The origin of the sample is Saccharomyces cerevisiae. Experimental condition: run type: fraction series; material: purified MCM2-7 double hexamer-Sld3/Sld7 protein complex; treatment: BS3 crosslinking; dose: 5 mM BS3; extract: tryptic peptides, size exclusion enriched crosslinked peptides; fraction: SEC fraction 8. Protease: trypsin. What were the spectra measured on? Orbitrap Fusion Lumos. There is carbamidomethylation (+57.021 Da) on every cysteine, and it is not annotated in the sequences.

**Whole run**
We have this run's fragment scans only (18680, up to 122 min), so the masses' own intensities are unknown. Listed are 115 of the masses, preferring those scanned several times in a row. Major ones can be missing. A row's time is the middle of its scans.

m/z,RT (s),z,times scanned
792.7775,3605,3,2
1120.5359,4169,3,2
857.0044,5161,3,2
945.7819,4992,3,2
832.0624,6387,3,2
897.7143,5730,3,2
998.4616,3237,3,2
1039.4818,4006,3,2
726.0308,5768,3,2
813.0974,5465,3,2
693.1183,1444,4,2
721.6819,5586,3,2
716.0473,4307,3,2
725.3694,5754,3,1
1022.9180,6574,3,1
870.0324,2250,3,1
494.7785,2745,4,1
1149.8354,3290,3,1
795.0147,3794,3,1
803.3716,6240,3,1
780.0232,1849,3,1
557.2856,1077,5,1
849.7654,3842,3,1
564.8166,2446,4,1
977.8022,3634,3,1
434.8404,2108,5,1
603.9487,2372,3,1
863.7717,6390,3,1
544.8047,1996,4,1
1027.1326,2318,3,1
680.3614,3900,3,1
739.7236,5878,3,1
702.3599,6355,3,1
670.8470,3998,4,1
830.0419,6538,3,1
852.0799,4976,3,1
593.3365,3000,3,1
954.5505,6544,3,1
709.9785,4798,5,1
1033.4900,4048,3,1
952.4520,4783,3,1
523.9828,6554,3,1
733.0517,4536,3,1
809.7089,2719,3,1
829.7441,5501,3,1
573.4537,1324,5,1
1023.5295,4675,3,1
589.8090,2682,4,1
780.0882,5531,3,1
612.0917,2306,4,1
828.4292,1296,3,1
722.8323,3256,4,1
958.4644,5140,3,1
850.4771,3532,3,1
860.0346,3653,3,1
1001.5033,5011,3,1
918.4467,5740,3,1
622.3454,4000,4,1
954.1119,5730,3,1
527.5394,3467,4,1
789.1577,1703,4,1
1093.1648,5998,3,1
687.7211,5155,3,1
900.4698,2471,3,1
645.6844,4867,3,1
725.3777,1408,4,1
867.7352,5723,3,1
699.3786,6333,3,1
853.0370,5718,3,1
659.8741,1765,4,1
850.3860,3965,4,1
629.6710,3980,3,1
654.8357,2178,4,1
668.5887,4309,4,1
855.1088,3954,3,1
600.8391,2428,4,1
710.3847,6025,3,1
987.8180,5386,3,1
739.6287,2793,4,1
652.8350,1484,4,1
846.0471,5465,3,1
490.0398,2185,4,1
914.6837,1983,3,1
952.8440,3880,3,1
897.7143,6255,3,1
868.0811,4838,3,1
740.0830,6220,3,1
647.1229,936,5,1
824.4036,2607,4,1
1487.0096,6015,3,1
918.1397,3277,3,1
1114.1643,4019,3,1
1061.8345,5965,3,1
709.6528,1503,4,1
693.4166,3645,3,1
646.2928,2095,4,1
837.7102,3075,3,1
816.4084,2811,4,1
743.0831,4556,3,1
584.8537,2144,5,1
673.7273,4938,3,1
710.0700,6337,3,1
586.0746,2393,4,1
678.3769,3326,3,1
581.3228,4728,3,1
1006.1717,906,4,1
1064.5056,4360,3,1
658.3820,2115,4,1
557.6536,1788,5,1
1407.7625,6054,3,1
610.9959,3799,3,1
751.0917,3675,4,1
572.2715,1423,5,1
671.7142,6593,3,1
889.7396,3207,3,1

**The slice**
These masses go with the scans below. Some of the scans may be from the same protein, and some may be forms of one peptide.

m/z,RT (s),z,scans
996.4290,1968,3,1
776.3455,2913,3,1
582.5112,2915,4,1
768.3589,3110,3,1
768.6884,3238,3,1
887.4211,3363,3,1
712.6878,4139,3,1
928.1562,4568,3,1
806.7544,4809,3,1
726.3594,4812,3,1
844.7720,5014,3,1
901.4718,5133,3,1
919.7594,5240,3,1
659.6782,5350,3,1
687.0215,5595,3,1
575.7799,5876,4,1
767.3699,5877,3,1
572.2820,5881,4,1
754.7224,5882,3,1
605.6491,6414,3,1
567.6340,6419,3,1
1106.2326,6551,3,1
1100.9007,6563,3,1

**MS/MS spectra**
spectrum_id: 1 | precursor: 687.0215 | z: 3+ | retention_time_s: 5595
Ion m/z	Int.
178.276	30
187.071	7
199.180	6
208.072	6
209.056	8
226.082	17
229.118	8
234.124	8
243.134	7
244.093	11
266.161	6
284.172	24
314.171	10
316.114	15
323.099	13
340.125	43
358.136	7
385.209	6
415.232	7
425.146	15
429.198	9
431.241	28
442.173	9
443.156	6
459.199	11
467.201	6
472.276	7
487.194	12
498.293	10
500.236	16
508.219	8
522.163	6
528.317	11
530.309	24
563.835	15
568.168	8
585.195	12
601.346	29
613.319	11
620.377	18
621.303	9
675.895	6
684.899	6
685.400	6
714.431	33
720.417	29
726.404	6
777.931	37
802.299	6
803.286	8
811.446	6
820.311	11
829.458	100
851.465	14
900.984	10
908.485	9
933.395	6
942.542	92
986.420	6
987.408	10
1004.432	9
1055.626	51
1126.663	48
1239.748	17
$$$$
Assignments: int(DA) 187.071, b_2-H2O 226.082, int(ID) 229.118, int(EL) 243.134, b_2 244.093, y_2-H2O 266.161, y_2 284.172, int(AEL) 314.171, int(DAE) 316.114, b_3-H2O 340.125, b_3 358.136, int(AELA) 385.209, y_7++ 415.232, int(DAEL) 429.198, y_3 431.241, b_4-H2O 487.194, y_9++ 528.317, y_4 530.309, y_10++ 563.835, y_5 601.346, y_11++ 620.377, y_12-H2O++ 675.895, y_12++ 684.899, y_12++ M+1 685.400, y_6 714.431, y_13++ 720.417, y_14++ 777.931, b_7-H2O 802.299, b_7-NH3 803.286, y_7-H2O 811.446, b_7 820.311, y_7 829.458, y_15++ 851.465, y_16++ 908.485, b_8 933.395, y_8 942.542, b_9-H2O 986.420, b_9-NH3 987.408, b_9 1004.432, y_9 1055.626, y_10 1126.663, y_11 1239.748
Putative IDs:
1. ENNFDAELALIDLAVFHK (high)
Protein: Prolyl 3,4-dihydroxylase TPA1 (TPA1, P40032)

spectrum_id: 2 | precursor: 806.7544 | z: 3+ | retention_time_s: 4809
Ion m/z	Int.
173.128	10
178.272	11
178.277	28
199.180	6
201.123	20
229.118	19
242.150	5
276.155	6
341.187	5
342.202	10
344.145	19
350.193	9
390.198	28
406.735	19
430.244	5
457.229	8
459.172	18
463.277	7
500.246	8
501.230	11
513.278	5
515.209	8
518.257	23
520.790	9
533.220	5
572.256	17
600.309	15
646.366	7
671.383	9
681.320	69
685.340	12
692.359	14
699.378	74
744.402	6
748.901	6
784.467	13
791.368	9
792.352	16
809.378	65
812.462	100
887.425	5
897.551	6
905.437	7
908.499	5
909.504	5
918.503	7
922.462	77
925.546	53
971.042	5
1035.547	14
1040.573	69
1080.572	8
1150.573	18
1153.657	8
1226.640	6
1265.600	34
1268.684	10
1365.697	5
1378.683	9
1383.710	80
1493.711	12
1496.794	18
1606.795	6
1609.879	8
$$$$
Assignments: int(ID-CO) 201.123, int(ID) 229.118, int(LQ) 242.150, y_2 276.155, b_6-H2O++ 341.187, int(IID) 342.202, int(DLD) 344.145, b_6++ 350.193, y_3 390.198, b_7++ 406.735, int(IDLD) 457.229, int(DLDD) 459.172, b_8++ 463.277, y_4-H2O 500.246, y_4-NH3 501.230, b_4 513.278, y_4 518.257, b_9++ 520.790, b_5 600.309, a_6 671.383, y_5 681.320, b_12++ 692.359, b_6 699.378, b_13++ 748.901, a_7 784.467, y_6-H2O 791.368, y_6-NH3 792.352, y_6 809.378, b_7 812.462, a_8 897.551, y_7-NH3 905.437, y_7 922.462, b_8 925.546, y_8 1035.547, b_9 1040.573, y_9 1150.573, b_10 1153.657, y_10 1265.600, b_11 1268.684, b_12-H2O 1365.697, y_11 1378.683, b_12 1383.710, y_12 1493.711, b_13 1496.794, y_13 1606.795, b_14 1609.879
Putative IDs:
1. RELNSVIIDLDDILQYQNEK (high)
Protein: DNA replication licensing factor MCM7 (MCM7, P38132)

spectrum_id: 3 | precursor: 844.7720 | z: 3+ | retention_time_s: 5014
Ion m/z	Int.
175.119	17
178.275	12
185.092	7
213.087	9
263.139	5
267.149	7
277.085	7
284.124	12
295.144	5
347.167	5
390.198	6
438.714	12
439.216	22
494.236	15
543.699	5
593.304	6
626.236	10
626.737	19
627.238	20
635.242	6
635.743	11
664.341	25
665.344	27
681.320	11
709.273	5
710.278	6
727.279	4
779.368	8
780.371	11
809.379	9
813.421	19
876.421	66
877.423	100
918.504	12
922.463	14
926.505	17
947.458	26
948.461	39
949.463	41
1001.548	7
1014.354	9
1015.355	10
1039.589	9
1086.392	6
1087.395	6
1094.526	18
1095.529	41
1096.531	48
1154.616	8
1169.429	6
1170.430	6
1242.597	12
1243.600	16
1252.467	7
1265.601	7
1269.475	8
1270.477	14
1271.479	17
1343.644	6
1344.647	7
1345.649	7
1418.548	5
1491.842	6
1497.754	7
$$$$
Against scan 2, this peptide measures about 114.05 Da heavier. Recurring here: that scan's y_3, y_5, y_6, y_7 and y_10. Moved by the same mass: scan 2's b_6 to 813.421 (b_7 here), b_7 to 926.505 (b_8 here), b_8 to 1039.589 (b_9 here), b_9 to 1154.616 (b_10 here), b_12 to 1497.754 (b_13 here).
Assignments: y_3 390.198, y_5 681.320, y_6 809.379, b_7 813.421, y_7 922.463, b_8 926.505, b_9 1039.589, b_10 1154.616, y_10 1265.601, b_13 1497.754
Putative IDs:
1. NRELNSVIIDLDDILQYQNEK (fairly high)
Protein: DNA replication licensing factor MCM7 (MCM7, P38132)

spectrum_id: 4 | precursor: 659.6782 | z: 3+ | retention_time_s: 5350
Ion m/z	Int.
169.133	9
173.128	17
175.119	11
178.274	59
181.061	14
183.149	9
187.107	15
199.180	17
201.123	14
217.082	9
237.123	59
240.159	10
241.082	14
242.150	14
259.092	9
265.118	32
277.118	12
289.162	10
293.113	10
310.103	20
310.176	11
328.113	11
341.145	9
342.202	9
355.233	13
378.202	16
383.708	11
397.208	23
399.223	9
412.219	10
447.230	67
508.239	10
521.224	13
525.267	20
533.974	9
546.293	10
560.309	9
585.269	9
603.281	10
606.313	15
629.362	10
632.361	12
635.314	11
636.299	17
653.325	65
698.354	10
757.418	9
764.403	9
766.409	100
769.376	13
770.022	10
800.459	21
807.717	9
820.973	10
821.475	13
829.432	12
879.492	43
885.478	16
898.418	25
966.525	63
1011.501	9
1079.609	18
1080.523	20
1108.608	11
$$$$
Assignments: int(LS-CO) 173.128, int(LS) 201.123, a_2 237.123, int(LQ) 242.150, b_2 265.118, int(YE) 293.113, y_2 310.176, int(LLD) 342.202, int(LLQ) 355.233, b_3 378.202, y_6++ 383.708, y_3 397.208, y_4-NH3 508.239, int(LDYE) 521.224, y_4 525.267, b_5 606.313, y_5-H2O 635.314, y_5-NH3 636.299, y_5 653.325, y_6 766.409, b_6 769.376, y_7 879.492, b_7 898.418, y_8 966.525, b_8 1011.501, y_9 1079.609, b_9-H2O 1080.523
Putative IDs:
1. TYLLDYELSLLQQSYK (high)
Protein: Origin recognition complex subunit 4 (ORC4, P54791)

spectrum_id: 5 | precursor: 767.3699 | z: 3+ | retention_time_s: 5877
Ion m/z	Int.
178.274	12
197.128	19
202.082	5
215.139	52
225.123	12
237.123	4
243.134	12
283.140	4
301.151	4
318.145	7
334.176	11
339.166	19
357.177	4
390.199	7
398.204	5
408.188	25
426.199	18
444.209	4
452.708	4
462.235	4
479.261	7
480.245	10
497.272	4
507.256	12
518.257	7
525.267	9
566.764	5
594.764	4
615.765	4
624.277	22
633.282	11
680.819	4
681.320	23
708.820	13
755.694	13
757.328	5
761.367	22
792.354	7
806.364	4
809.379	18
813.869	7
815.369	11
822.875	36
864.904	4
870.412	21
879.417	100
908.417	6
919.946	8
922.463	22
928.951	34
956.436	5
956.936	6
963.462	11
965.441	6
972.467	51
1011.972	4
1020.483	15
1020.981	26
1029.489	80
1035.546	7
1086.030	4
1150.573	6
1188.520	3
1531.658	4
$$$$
Relative to scan 2, the neutral mass is about 118.15 Da lighter. Shared peaks include scan 2's y_3, y_4, y_5, y_6, y_7 and y_8.
Assignments: int(NS) 202.082, a_2 215.139, b_2-H2O 225.123, b_2 243.134, int(NSV-H2O) 283.140, int(NSV) 301.151, b_3-H2O 339.166, b_3 357.177, y_3 390.199, b_4-H2O 426.199, b_4 444.209, y_4 518.257, b_5-H2O 525.267, y_9++ 594.764, y_5 681.320, y_11++ 708.820, y_12-H2O++ 757.328, parent-H2O+++ 761.367, y_6-NH3 792.354, y_6 809.379, y_13-H2O++ 813.869, y_13++ 822.875, y_14-H2O++ 870.412, y_14++ 879.417, y_15-H2O++ 919.946, y_7 922.463, y_15++ 928.951, y_16-H2O++ 963.462, y_16++ 972.467, y_17-H2O++ 1020.483, y_17-NH3++ 1020.981, y_17++ 1029.489, y_8 1035.546, y_18++ 1086.030, y_9 1188.520, y_12 1531.658
Putative IDs:
1. ELNSVIIDLDDILQYQNEK with a calcium ion in place of two protons (+37.947 Da); the site is not settled (fairly high)
Protein: DNA replication licensing factor MCM7 (MCM7, P38132)

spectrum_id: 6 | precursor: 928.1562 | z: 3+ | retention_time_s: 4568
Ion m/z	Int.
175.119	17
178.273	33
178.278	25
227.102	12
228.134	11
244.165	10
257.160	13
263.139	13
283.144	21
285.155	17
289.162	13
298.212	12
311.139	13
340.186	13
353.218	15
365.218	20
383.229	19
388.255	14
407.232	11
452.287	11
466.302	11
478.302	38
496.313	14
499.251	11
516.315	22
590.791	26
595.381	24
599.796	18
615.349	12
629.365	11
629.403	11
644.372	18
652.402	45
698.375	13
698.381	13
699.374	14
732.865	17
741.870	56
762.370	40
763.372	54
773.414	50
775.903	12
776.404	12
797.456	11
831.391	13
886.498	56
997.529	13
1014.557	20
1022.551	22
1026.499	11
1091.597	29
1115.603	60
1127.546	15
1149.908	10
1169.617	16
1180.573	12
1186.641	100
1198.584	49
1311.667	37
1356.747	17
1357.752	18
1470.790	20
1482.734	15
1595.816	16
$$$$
Assignments: b_2 228.134, a_3 257.160, b_3 285.155, y_3 388.255, int(QLEQ) 499.251, y_4 516.315, b_11-H2O++ 590.791, b_11++ 599.796, y_5 644.372, b_14-H2O++ 732.865, b_14++ 741.870, y_6 773.414, y_7 886.498, y_8-NH3 997.529, y_8 1014.557, b_9 1026.499, y_9 1115.603, b_10 1127.546, y_10-NH3 1169.617, b_11-H2O 1180.573, y_10 1186.641, b_11 1198.584, b_12 1311.667, y_12 1356.747, y_12 M+1 1357.752, y_13 1470.790, b_14 1482.734, b_15 1595.816
Putative IDs:
1. LNGFIHSEQTAINGIATQLEQQLQK selected as M+1 (high)
Protein: Origin recognition complex subunit 4 (ORC4, P54791)

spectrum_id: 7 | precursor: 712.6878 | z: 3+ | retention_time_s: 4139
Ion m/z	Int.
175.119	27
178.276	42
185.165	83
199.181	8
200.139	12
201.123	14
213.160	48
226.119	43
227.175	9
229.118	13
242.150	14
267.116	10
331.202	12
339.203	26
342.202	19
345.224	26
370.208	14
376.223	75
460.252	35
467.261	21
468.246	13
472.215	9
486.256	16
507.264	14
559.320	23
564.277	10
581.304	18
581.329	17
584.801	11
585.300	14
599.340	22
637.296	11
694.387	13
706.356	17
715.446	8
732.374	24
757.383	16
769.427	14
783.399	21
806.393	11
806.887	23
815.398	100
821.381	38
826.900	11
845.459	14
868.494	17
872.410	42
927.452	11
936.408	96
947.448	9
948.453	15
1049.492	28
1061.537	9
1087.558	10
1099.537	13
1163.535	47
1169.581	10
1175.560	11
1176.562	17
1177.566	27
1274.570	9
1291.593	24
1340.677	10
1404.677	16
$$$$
Assignments: y_1 175.119, a_2 185.165, int(LD-CO) 201.123, b_2 213.160, int(PQ) 226.119, int(LD) 229.118, int(QI) 242.150, int(PQI) 339.203, y_3 345.224, int(QIQ) 370.208, b_3 376.223, y_4 460.252, int(PQIQ) 467.261, b_4 507.264, y_5 559.320, int(PQIQN) 581.304, y_11-H2O++ 637.296, int(PQIQNL) 694.387, y_6 706.356, b_6 732.374, y_7-CH4SO 757.383, y_14-CH4SO++ 783.399, y_14-H2O++ 806.393, y_14-NH3++ 806.887, y_14++ 815.398, y_7 821.381, b_7 845.459, y_15-NH3++ 872.410, y_8 936.408, y_9 1049.492, b_9 1087.558, y_10-CH4SO 1099.537, y_10 1163.535, y_11-NH3 1274.570, y_11 1291.593, y_12-CH4SO 1340.677, y_12 1404.677
Putative IDs:
1. VIYMPQIQNLDDM(ox)VDAVR (high)
Protein: Origin recognition complex subunit 4 (ORC4, P54791)

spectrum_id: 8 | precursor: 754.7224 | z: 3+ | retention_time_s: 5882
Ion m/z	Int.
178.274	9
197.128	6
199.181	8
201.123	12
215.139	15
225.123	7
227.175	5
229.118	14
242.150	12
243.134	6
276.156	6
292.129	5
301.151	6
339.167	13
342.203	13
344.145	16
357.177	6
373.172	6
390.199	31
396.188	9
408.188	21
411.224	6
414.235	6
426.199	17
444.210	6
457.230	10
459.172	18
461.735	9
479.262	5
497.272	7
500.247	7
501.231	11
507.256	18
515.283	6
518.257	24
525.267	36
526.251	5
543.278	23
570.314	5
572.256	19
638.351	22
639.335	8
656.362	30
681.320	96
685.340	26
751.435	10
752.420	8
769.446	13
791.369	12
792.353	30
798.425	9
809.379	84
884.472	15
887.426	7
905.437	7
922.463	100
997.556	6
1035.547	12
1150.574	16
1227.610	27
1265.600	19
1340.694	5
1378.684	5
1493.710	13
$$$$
Compared with scan 5, the neutral mass is about 37.94 Da lighter. Shared peaks include scan 5's b_3, b_4, y_3, y_4, y_5, y_6, y_7 and y_8. Shifted by that mass: that scan's y_9 to 1150.574, y_12 to 1493.710.
Assignments: int(II-CO) 199.181, int(ID-CO) 201.123, a_2 215.139, b_2-H2O 225.123, int(II) 227.175, int(ID) 229.118, int(LQ) 242.150, b_2 243.134, y_2 276.156, int(QY) 292.129, int(NSV) 301.151, b_3-H2O 339.167, int(IID) 342.203, int(DLD) 344.145, b_3 357.177, y_3-NH3 373.172, y_3 390.199, y_6-H2O++ 396.188, int(LNSV) 414.235, b_4-H2O 426.199, b_4 444.210, int(IDLD) 457.230, int(DLDD) 459.172, y_7++ 461.735, y_4-H2O 500.247, y_4-NH3 501.231, a_5 515.283, y_4 518.257, b_5-H2O 525.267, b_5-NH3 526.251, b_5 543.278, b_6-H2O 638.351, b_6-NH3 639.335, b_6 656.362, y_5 681.320, b_7-H2O 751.435, b_7-NH3 752.420, b_7 769.446, y_6-H2O 791.369, y_6-NH3 792.353, y_6 809.379, b_8 884.472, y_7-NH3 905.437, y_7 922.463, b_9 997.556, y_8 1035.547, y_9 1150.574, b_11 1227.610, y_10 1265.600, b_12 1340.694, y_11 1378.684, y_12 1493.710
Putative IDs:
1. ELNSVIIDLDDILQYQNEK (high)
Protein: DNA replication licensing factor MCM7 (MCM7, P38132)

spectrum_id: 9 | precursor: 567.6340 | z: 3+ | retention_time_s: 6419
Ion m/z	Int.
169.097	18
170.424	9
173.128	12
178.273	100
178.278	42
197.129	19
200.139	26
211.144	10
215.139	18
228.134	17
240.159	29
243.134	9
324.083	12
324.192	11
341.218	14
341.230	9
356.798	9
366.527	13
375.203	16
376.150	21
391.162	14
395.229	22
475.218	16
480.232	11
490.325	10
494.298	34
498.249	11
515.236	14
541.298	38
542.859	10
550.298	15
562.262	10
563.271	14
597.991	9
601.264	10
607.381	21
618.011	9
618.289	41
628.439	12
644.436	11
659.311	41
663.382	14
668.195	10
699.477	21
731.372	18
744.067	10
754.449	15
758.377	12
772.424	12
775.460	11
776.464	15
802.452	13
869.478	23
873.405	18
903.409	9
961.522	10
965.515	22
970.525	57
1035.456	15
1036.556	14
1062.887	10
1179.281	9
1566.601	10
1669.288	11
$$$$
Assignments: a_2 200.139, b_2 228.134, b_3 375.203, int(FNE) 391.162, y_3 395.229, y_4 494.298, b_5-NH3 601.264, y_5 607.381, b_5 618.289, b_6 731.372, y_6 754.449, y_7 869.478, y_8 970.525
Putative IDs:
1. NLFNEITDFLVTFK (high)
Protein: DNA replication licensing factor MCM7 (MCM7, P38132)

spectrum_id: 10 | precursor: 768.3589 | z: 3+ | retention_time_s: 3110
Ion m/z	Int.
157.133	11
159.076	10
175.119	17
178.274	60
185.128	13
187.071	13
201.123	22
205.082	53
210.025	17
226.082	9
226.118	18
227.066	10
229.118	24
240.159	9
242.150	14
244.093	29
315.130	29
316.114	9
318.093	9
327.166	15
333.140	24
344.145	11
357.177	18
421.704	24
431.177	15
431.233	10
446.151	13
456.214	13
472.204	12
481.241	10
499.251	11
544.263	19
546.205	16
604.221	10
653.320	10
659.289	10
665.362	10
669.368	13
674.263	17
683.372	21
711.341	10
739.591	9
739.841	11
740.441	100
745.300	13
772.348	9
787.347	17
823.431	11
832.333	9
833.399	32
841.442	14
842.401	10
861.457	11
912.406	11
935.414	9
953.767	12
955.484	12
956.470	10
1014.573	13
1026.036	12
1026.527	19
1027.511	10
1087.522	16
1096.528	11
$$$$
Assignments: a_2 157.133, b_2 185.128, y_2-H2O 187.071, y_2 205.082, y_3-H2O 315.130, y_3-NH3 316.114, int(DSD) 318.093, int(PQT) 327.166, y_3 333.140, int(DID) 344.145, int(DLQ) 357.177, int(DSDI) 431.177, int(QDSD) 446.151, int(DLQD) 472.204, int(PQTTA) 499.251, b_7-H2O 665.362, b_7 683.372, b_9-H2O 823.431, b_9 841.442, b_10 955.484, b_11 1026.527, b_12-NH3 1096.528
Putative IDs:
1. LAPQTTASANASAQDSDIDLQDA (fairly high)
Protein: a variant or close relative of DNA replication licensing factor MCM7 (MCM7, P38132)

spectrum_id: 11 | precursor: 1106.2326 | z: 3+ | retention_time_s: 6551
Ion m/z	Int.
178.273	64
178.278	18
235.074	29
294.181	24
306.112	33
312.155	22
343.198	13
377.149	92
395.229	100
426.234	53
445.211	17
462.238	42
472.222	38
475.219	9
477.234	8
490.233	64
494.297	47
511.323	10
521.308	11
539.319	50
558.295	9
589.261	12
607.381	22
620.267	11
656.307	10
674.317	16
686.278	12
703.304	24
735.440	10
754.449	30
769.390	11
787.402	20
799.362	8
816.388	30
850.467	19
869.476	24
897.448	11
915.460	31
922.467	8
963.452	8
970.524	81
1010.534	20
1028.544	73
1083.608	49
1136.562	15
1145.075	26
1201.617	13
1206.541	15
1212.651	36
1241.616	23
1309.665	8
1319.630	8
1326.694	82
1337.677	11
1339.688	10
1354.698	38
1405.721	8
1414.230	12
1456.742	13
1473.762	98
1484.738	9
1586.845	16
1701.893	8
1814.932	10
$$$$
Relative to scan 9, this peptide measures about 1615.80 Da heavier. The peaks in common include scan 9's y_3, y_4, y_5, y_6, y_7 and y_8.
Assignments: b_2 235.074, y_2 294.181, b_3 306.112, int(PVD) 312.155, int(SAAL) 343.198, b_4 377.149, y_3 395.229, y_7-H2O++ 426.234, a_5 462.238, b_5-H2O 472.222, int(PVDY) 475.219, int(ITDF) 477.234, b_5 490.233, y_4 494.297, int(PSIQL) 539.319, int(PVDYN) 589.261, y_5 607.381, b_7-H2O 656.307, b_7 674.317, int(PVDYNN) 703.304, y_6 754.449, b_8-H2O 769.390, b_8 787.402, y_7 869.476, b_9-H2O 897.448, b_9 915.460, y_8 970.524, b_10-H2O 1010.534, b_10 1028.544, y_9 1083.608, y_19-NH3++ 1136.562, y_19++ 1145.075, y_20++ 1201.617, y_10 1212.651, y_11-NH3 1309.665, y_11 1326.694, b_13 1339.688, y_24-NH3++ 1405.721, y_24++ 1414.230, y_12-NH3 1456.742, y_12 1473.762, b_14-H2O 1484.738, y_13 1586.845, y_15 1814.932
Putative IDs:
1. M(ox)SAALPSIQLPVDYNNLFNEITDFLVTFK (high)
Protein: DNA replication licensing factor MCM7 (MCM7, P38132)

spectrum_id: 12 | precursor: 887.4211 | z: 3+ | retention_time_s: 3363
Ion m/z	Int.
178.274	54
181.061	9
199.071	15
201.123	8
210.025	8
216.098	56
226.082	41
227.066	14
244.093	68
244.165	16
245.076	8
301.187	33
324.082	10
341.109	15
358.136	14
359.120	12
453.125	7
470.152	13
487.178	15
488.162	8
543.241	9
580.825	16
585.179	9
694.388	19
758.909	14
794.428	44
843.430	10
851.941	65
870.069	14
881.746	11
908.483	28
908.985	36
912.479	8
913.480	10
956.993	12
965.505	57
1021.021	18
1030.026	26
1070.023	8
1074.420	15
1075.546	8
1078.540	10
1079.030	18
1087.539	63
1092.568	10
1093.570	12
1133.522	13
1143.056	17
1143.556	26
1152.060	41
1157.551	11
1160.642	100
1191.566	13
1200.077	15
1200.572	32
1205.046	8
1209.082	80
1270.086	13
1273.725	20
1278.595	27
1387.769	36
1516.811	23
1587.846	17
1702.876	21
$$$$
Assignments: a_2 216.098, b_2-H2O 226.082, b_2-NH3 227.066, b_2 244.093, y_2 244.165, int(ED) 245.076, y_3 301.187, b_3-NH3 341.109, b_3 358.136, int(NED) 359.120, b_4-NH3 470.152, b_4 487.178, int(ENED) 488.162, y_10++ 580.825, b_5-NH3 585.179, y_12++ 694.388, y_13++ 758.909, y_14++ 794.428, y_15-NH3++ 843.430, y_15++ 851.941, parent-NH3+++ 881.746, y_16++ 908.483, y_16++ M+1 908.985, y_17-NH3++ 956.993, y_17++ 965.505, y_18-H2O++ 1021.021, y_18++ 1030.026, y_19-H2O++ 1078.540, y_19-NH3++ 1079.030, y_19++ 1087.539, y_20-H2O++ 1143.056, y_20-NH3++ 1143.556, y_20++ 1152.060, y_10 1160.642, y_21-H2O++ 1200.077, y_21-NH3++ 1200.572, y_21++ 1209.082, y_11 1273.725, y_12 1387.769, y_13 1516.811, y_14 1587.846, y_15 1702.876
Putative IDs:
1. NENEDENLDAENIE(-h2o)QHLLEKGPK (low)
2. NENEDENLDAENIEQHLLE(-h2o)KGPK (low)
These differ only in where the modification sits.
Protein: DNA replication licensing factor MCM7 (MCM7, P38132)

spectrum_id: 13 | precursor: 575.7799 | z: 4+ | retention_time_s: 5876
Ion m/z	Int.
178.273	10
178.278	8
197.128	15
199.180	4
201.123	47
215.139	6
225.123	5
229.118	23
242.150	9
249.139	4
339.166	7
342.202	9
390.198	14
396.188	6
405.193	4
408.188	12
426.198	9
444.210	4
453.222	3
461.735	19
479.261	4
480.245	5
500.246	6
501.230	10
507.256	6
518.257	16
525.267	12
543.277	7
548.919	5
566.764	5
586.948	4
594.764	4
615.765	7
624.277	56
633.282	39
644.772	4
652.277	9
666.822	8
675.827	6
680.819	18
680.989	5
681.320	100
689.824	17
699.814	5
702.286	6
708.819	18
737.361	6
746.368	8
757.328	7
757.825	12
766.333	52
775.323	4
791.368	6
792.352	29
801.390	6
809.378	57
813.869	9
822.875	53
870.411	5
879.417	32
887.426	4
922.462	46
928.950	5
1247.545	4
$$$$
Same neutral mass as scan 5, at another charge and at about the same time. Recurring here: scan 5's y_5, y_6, y_7, y_9++, y_11++, y_13++, y_14++ and y_15++.
Assignments: int(ID-CO) 201.123, a_2 215.139, b_2-H2O 225.123, int(ID) 229.118, int(LQ) 242.150, b_3-H2O 339.166, int(IID) 342.202, y_3 390.198, y_6-H2O++ 396.188, y_6++ 405.193, b_4-H2O 426.198, b_4 444.210, y_7-NH3++ 453.222, y_7++ 461.735, y_4-H2O 500.246, y_4-NH3 501.230, y_4 518.257, b_5-H2O 525.267, b_5 543.277, y_9++ 594.764, y_10++ 652.277, y_5 681.320, y_11-H2O++ 699.814, y_11++ 708.819, y_12-H2O++ 757.328, y_12-NH3++ 757.825, y_12++ 766.333, y_6-H2O 791.368, y_6-NH3 792.352, y_6 809.378, y_13-H2O++ 813.869, y_13++ 822.875, y_14-H2O++ 870.411, y_14++ 879.417, y_7 922.462, y_15++ 928.950, b_11-H2O 1247.545
Putative IDs:
1. ELNSVIIDLDDILQYQNEK with a calcium ion in place of two protons (+37.947 Da) (unlocalised) (fairly high)
Protein: DNA replication licensing factor MCM7 (MCM7, P38132)

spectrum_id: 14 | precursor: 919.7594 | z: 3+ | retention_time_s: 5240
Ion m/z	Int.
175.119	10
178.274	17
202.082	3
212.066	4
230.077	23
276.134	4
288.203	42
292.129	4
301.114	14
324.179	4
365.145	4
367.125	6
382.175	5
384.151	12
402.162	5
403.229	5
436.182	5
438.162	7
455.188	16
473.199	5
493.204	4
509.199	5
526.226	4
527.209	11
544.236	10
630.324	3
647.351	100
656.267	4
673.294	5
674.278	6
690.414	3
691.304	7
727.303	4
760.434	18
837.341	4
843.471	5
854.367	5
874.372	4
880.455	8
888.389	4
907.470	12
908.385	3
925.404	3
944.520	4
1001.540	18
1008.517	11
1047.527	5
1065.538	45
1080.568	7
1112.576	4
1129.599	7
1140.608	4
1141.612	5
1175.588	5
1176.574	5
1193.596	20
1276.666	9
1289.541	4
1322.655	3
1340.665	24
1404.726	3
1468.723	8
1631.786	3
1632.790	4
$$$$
Assignments: y_1 175.119, a_2 202.082, b_2-H2O 212.066, b_2 230.077, int(QF) 276.134, y_2 288.203, int(YQ) 292.129, b_3 301.114, y_5++ 324.179, int(SNY) 365.145, int(AFY) 382.175, b_4-H2O 384.151, b_4 402.162, y_3 403.229, int(YASN) 436.182, b_5-H2O 455.188, b_5 473.199, int(SNYQ) 493.204, b_6-H2O 526.226, b_6-NH3 527.209, b_6 544.236, y_5-NH3 630.324, y_5 647.351, b_7-H2O 673.294, b_7-NH3 674.278, b_7 691.304, y_6 760.434, b_8-NH3 837.341, y_7-CH4SO 843.471, b_8 854.367, y_7 907.470, b_9-NH3 908.385, b_9 925.404, y_8-CH4SO 944.520, y_9-CH4SO 1001.540, y_8 1008.517, y_9-H2O 1047.527, y_9 1065.538, y_10-CH4SO 1129.599, y_10-H2O 1175.588, y_10-NH3 1176.574, y_10 1193.596, y_11-CH4SO 1276.666, b_12 1289.541, y_11-H2O 1322.655, y_11 1340.665, y_12-CH4SO 1404.726, y_12 1468.723, y_13 1631.786, y_13 M+1 1632.790
Putative IDs:
1. DNATAAFYASNYQFQGTM(ox)IPFDLR (high)
Protein: Origin recognition complex subunit 4 (ORC4, P54791)

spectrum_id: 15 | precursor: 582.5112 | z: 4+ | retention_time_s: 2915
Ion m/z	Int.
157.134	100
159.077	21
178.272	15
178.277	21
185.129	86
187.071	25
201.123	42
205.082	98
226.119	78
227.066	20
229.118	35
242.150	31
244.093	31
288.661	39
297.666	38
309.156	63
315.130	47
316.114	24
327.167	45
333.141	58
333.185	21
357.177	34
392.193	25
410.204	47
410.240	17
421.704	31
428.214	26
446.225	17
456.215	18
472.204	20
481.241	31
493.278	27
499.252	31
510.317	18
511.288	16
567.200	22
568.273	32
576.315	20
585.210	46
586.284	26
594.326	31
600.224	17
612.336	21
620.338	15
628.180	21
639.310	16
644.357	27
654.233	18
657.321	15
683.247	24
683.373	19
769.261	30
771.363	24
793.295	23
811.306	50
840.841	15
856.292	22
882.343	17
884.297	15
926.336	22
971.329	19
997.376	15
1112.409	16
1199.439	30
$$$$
Assignments: a_2 157.134, b_2 185.129, y_2-H2O 187.071, y_2 205.082, int(PQT-H2O) 309.156, y_3-H2O 315.130, y_3-NH3 316.114, int(PQT) 327.167, y_3 333.141, int(LQD) 357.177, b_4 410.240, y_4-H2O 428.214, y_4 446.225, b_5-H2O 493.278, int(PQTTA) 499.252, b_5 511.288, y_5-H2O 567.200, y_5 585.210, int(PQTTAS) 586.284, b_6-H2O 594.326, b_6 612.336, b_7 683.373, y_8-H2O 882.343, y_9-H2O 997.376
Putative IDs:
1. LAPQTTASANASAQDSDIDLQDA + an aluminium ion in place of three protons (+23.958 Da) (site open) (low)
Protein: a variant or close relative of DNA replication licensing factor MCM7 (MCM7, P38132), if the peptide is right

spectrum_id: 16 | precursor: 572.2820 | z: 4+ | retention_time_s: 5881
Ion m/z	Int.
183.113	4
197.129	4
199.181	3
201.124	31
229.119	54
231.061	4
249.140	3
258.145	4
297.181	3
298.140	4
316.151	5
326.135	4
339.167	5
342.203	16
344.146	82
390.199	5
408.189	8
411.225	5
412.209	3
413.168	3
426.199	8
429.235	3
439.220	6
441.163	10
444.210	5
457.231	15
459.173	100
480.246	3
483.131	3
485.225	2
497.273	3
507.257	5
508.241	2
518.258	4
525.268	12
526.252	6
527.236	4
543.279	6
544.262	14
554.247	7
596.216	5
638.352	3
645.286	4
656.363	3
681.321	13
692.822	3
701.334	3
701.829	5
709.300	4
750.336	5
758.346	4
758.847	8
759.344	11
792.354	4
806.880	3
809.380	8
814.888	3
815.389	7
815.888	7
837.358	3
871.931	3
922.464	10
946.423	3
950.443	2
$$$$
Relative to scan 8, this peptide measures about 23.95 Da heavier. Shared peaks include that scan's b_4, b_5, b_6, y_3, y_4, y_5, y_6 and y_7.
Assignments: y_2-H2O 258.145, b_3-H2O 339.167, int(IID) 342.203, int(DLD) 344.146, y_3 390.199, b_4-H2O 426.199, b_4 444.210, int(IDLD) 457.231, int(DLDD(al)) 483.131, y_4 518.258, b_5-H2O 525.268, b_5-NH3 526.252, b_5 543.279, b_6-H2O 638.352, y_10++ 645.286, b_6 656.363, y_5 681.321, y_11-H2O++ 692.822, y_11++ 701.829, y_12-H2O++ 750.336, y_12++ 759.344, y_6-NH3 792.354, y_13-H2O++ 806.880, y_6 809.380, y_13++ 815.888, y_7 922.464
Putative IDs:
1. ELNSVIIDLDDILQYQNEK with an aluminium ion in place of three protons (+23.958 Da) (unlocalised) (fairly high)
Protein: DNA replication licensing factor MCM7 (MCM7, P38132)

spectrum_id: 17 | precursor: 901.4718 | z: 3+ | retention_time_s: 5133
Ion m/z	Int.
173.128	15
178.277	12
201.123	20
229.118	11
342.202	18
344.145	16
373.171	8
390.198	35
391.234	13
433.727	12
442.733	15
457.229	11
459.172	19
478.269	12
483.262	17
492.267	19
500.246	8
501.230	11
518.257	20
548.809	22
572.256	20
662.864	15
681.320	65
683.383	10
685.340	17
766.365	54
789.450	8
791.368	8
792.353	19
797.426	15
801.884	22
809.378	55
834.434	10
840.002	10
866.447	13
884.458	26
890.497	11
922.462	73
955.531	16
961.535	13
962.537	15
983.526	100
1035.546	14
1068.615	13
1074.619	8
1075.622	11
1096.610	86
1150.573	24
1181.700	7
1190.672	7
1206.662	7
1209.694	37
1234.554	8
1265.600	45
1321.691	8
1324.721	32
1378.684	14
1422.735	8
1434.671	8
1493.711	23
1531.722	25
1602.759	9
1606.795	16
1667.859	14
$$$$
Against scan 3, the neutral mass is about 170.10 Da heavier. Recurring here: that scan's y_3, y_5, y_6, y_7 and y_10. Shifted by that mass: scan 3's b_7 to 983.526 (b_9 here), b_8 to 1096.610 (b_10 here), b_9 to 1209.694 (b_11 here), b_10 to 1324.721 (b_12 here), b_13 to 1667.859 (b_15 here).
Assignments: int(ID-CO) 201.123, int(ID) 229.118, int(IID) 342.202, int(DLD) 344.145, y_3-NH3 373.171, y_3 390.198, b_8-H2O++ 433.727, b_8++ 442.733, int(IDLD) 457.229, int(DLDD) 459.172, b_9-H2O++ 483.262, b_9++ 492.267, y_4-H2O 500.246, y_4-NH3 501.230, y_4 518.257, b_10++ 548.809, b_12++ 662.864, y_5 681.320, b_6 683.383, y_6-H2O 791.368, y_6-NH3 792.353, b_7 797.426, y_6 809.378, b_15++ 834.434, b_8-H2O 866.447, b_8 884.458, y_7 922.462, a_9 955.531, b_9 983.526, y_8 1035.546, a_10 1068.615, b_10 1096.610, y_9 1150.573, a_11 1181.700, b_11 1209.694, y_10 1265.600, b_12 1324.721, y_11 1378.684, y_12 1493.711, y_13 1606.795, b_15 1667.859
Putative IDs:
1. VANRELNSVIIDLDDILQYQNEK (high)
Protein: DNA replication licensing factor MCM7 (MCM7, P38132)

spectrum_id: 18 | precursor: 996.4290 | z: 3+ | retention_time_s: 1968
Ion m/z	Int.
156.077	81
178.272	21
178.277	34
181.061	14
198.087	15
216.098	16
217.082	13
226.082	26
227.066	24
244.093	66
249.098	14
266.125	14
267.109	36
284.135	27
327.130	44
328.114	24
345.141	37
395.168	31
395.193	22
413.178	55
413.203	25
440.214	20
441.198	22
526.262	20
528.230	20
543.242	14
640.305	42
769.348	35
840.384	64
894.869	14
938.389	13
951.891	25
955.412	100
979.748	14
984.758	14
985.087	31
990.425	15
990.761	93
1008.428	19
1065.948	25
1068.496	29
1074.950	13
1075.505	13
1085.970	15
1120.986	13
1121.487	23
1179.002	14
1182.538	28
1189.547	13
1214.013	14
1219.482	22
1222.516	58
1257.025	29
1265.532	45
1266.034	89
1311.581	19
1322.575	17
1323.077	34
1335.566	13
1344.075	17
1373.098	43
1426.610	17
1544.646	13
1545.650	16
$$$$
Assignments: y_1 156.077, y_3-H2O++ 198.087, a_2 216.098, int(DT) 217.082, b_2-H2O 226.082, b_2-NH3 227.066, b_2 244.093, y_2-H2O 266.125, y_2-NH3 267.109, y_2 284.135, b_3-H2O 327.130, b_3-NH3 328.114, b_3 345.141, y_3-H2O 395.168, y_3 413.178, b_4-H2O 440.214, b_4-NH3 441.198, y_4 526.262, b_5-NH3 528.230, y_5 640.305, y_6 769.348, y_7 840.384, b_16-NH3++ 894.869, y_8-NH3 938.389, b_17-NH3++ 951.891, y_8 955.412, parent-H2O+++ 990.425, parent-NH3+++ 990.761, b_18-NH3++ 1008.428, b_19-NH3++ 1065.948, y_9 1068.496, b_10 1075.505, y_19++ 1120.986, y_19++ M+1 1121.487, y_10 1182.538, b_11 1189.547, b_22-H2O++ 1222.516, y_22-NH3++ 1257.025, y_22++ 1265.532, y_22++ M+1 1266.034, y_11 1311.581, b_24-NH3++ 1344.075, y_12 1426.610, b_14-NH3 1544.646, b_14-NH3 M+1 1545.650
Putative IDs:
1. QDTLSSDATRNENEDENLDAENIEQH (high)
Protein: DNA replication licensing factor MCM7 (MCM7, P38132)

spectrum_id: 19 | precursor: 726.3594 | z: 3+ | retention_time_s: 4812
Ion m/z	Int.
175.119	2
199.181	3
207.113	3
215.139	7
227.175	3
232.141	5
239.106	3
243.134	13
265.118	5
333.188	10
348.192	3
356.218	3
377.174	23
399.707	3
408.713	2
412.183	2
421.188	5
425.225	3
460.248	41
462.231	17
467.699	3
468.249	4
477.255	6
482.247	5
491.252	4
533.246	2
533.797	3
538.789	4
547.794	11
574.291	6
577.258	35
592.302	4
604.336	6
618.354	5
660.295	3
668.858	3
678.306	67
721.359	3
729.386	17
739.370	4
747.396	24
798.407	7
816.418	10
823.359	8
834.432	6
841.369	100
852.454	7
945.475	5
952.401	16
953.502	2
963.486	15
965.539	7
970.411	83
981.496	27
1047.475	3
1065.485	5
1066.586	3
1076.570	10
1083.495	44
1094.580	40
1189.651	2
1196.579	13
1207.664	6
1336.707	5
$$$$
Assignments: none made
Putative IDs: no reliable match

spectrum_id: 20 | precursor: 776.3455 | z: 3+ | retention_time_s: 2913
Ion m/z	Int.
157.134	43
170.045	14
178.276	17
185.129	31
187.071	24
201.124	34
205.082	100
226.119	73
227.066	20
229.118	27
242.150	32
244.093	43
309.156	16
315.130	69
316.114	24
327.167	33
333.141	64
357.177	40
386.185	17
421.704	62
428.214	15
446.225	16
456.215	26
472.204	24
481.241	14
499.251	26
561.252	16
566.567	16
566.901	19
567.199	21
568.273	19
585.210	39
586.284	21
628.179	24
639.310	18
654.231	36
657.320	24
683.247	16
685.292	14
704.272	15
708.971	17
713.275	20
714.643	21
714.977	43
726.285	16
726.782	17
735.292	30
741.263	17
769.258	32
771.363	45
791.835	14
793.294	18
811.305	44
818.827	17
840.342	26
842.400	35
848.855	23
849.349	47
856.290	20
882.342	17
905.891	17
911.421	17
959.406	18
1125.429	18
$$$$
Assignments: a_2 157.134, b_2 185.129, y_2-H2O 187.071, y_2 205.082, int(PQT-H2O) 309.156, y_3-H2O 315.130, y_3-NH3 316.114, int(PQT) 327.167, y_3 333.141, int(DLQ) 357.177, y_4-H2O 428.214, y_4 446.225, int(DLQD) 472.204, int(PQTTA) 499.251, y_5 561.252, int(PQTTAS) 586.284, y_21+++ 714.977, y_8-H2O 882.342, y_10-H2O 1125.429
Putative IDs:
1. LAPQTTASANASAQDSDIDLQDA with an aluminium ion in place of three protons (+23.958 Da) (unlocalised) (low)
Protein: a variant or close relative of DNA replication licensing factor MCM7 (MCM7, P38132), if the peptide is right

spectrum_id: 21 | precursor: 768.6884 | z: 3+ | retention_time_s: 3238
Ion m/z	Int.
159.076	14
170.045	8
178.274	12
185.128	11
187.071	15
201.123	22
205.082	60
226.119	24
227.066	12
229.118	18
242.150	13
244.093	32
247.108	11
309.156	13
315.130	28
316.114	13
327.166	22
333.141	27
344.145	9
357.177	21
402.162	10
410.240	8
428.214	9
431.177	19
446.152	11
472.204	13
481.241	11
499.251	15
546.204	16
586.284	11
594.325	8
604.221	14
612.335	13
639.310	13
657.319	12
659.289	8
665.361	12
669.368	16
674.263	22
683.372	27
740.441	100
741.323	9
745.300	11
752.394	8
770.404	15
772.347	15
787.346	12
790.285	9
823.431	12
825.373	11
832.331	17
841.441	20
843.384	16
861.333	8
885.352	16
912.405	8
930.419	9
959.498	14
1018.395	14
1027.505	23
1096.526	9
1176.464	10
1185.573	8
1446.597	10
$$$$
Against scan 10, this peptide measures about 0.99 Da heavier. Shared peaks include that scan's b_2, b_7, b_9, y_2 and y_3. Moved by the same mass: scan 10's b_11 to 1027.505.
Assignments: b_2 185.128, y_2-H2O 187.071, y_2 205.082, int(PQT-H2O) 309.156, y_3-H2O 315.130, y_3-NH3 316.114, int(PQT) 327.166, y_3 333.141, int(DID) 344.145, int(DLQ) 357.177, int(SAQD) 402.162, b_4 410.240, y_4-H2O 428.214, int(DSDI) 431.177, int(QDSD) 446.152, int(DLQD) 472.204, int(PQTTA) 499.251, int(PQTTAS) 586.284, b_6-H2O 594.325, b_6 612.335, b_7-H2O 665.361, b_7 683.372, b_8-H2O 752.394, b_8 770.404, b_9-H2O 823.431, b_9 841.441, b_11 1027.505, b_12-H2O 1096.526, b_13 1185.573, y_14-NH3 1446.597
Putative IDs:
1. LAPQTTASAN(deam)ASAQDSDIDLQDA (fairly high)
Protein: a variant or close relative of DNA replication licensing factor MCM7 (MCM7, P38132)

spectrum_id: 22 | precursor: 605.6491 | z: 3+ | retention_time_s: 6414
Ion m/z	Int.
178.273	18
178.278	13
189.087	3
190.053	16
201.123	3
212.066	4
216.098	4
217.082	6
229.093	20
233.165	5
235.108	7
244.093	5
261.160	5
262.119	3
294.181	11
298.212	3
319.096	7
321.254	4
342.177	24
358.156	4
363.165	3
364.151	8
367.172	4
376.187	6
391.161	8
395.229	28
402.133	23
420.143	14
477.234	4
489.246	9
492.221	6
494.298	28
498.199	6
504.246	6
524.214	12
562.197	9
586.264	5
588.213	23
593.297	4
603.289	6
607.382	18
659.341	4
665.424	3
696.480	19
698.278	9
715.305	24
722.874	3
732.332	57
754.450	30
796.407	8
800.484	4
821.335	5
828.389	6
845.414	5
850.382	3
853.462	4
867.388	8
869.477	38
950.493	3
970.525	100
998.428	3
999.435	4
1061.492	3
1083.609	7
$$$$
Relative to scan 9, this peptide measures about 114.05 Da heavier. The peaks in common include that scan's y_3, y_4, y_5, y_6, y_7 and y_8. Moved by the same mass: that scan's b_2 to 342.177 (b_3 here), b_3 to 489.246 (b_4 here), b_5 to 732.332 (b_6 here), b_6 to 845.414 (b_7 here).
Assignments: int(TD-CO) 189.087, int(VT) 201.123, b_2-NH3 212.066, int(NE-CO) 216.098, int(TD) 217.082, b_2 229.093, int(LF-CO) 233.165, int(NE) 244.093, int(LF) 261.160, int(FN) 262.119, y_2 294.181, b_3 342.177, int(TDF) 364.151, int(DFL) 376.187, int(FNE) 391.161, y_3 395.229, int(ITDF) 477.234, b_4 489.246, y_4 494.298, int(LFNE) 504.246, b_5-NH3 586.264, b_5 603.289, y_5 607.382, b_6-NH3 715.305, b_6 732.332, y_6 754.450, b_7-NH3 828.389, b_7 845.414, y_7 869.477, y_8 970.525, b_9 1061.492, y_9 1083.609
Putative IDs:
1. NNLFNEITDFLVTFK (high)
Protein: DNA replication licensing factor MCM7 (MCM7, P38132)

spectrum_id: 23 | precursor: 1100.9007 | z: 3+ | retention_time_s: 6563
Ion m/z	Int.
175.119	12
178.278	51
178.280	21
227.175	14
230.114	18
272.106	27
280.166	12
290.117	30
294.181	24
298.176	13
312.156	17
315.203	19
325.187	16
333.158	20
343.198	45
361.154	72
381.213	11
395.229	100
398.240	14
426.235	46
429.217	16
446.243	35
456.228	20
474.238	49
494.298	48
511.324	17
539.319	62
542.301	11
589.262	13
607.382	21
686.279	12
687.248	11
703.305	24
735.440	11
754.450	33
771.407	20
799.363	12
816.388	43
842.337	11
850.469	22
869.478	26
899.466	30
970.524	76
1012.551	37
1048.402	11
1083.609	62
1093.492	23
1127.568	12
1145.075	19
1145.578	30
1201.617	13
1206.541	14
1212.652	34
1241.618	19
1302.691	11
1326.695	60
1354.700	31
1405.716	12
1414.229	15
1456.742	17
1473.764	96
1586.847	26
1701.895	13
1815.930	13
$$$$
Compared with scan 11, the neutral mass is about 16.00 Da lighter. Recurring here: scan 11's y_9, y_10, y_11, y_12, y_13, y_19++, y_20++ and y_24++. Shifted by that mass: that scan's b_3 to 290.117, b_4 to 361.154, b_5 to 474.238, b_8 to 771.407, b_9 to 899.466.
Assignments: int(SAA) 230.114, b_3-H2O 272.106, int(LPS-H2O) 280.166, b_3 290.117, y_2 294.181, int(LPS) 298.176, int(PVD) 312.156, a_4 333.158, int(SAAL) 343.198, b_4 361.154, y_3 395.229, y_7-H2O++ 426.235, a_5 446.243, b_5-H2O 456.228, b_5 474.238, y_4 494.298, int(PSIQL) 539.319, int(PVDYN) 589.262, y_5 607.382, int(PVDYNN) 703.305, y_6 754.450, b_8 771.407, y_7 869.478, b_9 899.466, y_8 970.524, b_10 1012.551, y_9 1083.609, y_19++ 1145.075, y_19++ M+1 1145.578, y_20++ 1201.617, y_10 1212.652, y_11 1326.695, y_24-NH3++ 1405.716, y_24++ 1414.229, y_12-NH3 1456.742, y_12 1473.764, y_13 1586.847
Putative IDs:
1. MSAALPSIQLPVDYNNLFNEITDFLVTFK (high)
Protein: DNA replication licensing factor MCM7 (MCM7, P38132)

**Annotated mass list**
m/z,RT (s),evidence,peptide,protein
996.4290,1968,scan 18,QDTLSSDATRNENEDENLDAENIEQH,MCM7
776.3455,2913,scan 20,LAPQTTASANASAQDSDIDLQDA with an aluminium ion in place of three protons (+23.958 Da) (unlocalised) (only a guess),"a variant or close relative of MCM7, if the peptide is right"
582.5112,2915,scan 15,"LAPQTTASANASAQDSDIDLQDA, carrying an aluminium ion in place of three protons (+23.958 Da) at an undetermined site (only a guess)","a variant or close relative of MCM7, if the peptide is right"
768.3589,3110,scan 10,LAPQTTASANASAQDSDIDLQDA,a variant or close relative of MCM7
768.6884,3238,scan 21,LAPQTTASAN(deam)ASAQDSDIDLQDA,a variant or close relative of MCM7
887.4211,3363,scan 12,NENEDENLDAENIE(-h2o)QHLLEKGPK (site uncertain),MCM7
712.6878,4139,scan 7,VIYMPQIQNLDDM(ox)VDAVR,ORC4
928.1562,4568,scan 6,LNGFIHSEQTAINGIATQLEQQLQK selected as M+1,ORC4
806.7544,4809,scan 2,RELNSVIIDLDDILQYQNEK,MCM7
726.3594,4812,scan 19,no label,-
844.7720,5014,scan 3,NRELNSVIIDLDDILQYQNEK,MCM7
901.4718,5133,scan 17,VANRELNSVIIDLDDILQYQNEK,MCM7
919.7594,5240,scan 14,DNATAAFYASNYQFQGTM(ox)IPFDLR,ORC4
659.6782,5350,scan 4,TYLLDYELSLLQQSYK,ORC4
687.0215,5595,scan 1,ENNFDAELALIDLAVFHK,TPA1
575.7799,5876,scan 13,ELNSVIIDLDDILQYQNEK with a calcium ion in place of two protons (+37.947 Da) (unlocalised),MCM7
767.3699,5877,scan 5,"ELNSVIIDLDDILQYQNEK plus a calcium ion in place of two protons (+37.947 Da), site not determined",MCM7
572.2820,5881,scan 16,ELNSVIIDLDDILQYQNEK with an aluminium ion in place of three protons (+23.958 Da); the site is not settled,MCM7
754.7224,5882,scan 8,ELNSVIIDLDDILQYQNEK,MCM7
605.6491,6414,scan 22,NNLFNEITDFLVTFK,MCM7
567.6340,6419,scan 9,NLFNEITDFLVTFK,MCM7
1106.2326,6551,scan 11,M(ox)SAALPSIQLPVDYNNLFNEITDFLVTFK,MCM7
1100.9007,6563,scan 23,MSAALPSIQLPVDYNNLFNEITDFLVTFK,MCM7

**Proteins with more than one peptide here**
- Scans 2, 3, 5, 8, 9, 10, 11, 12, 13, 16, 17, 18, 21, 22 and 23: 10 peptides of DNA replication licensing factor MCM7 (MCM7, P38132) or of its close relatives. Scans 15 and 20 may belong here too.
- Scans 4, 6, 7 and 14: 4 peptides of Origin recognition complex subunit 4 (ORC4, P54791). These scans cover residues 109-124, 132-156, 272-289 and 479-502 of its 529 residues.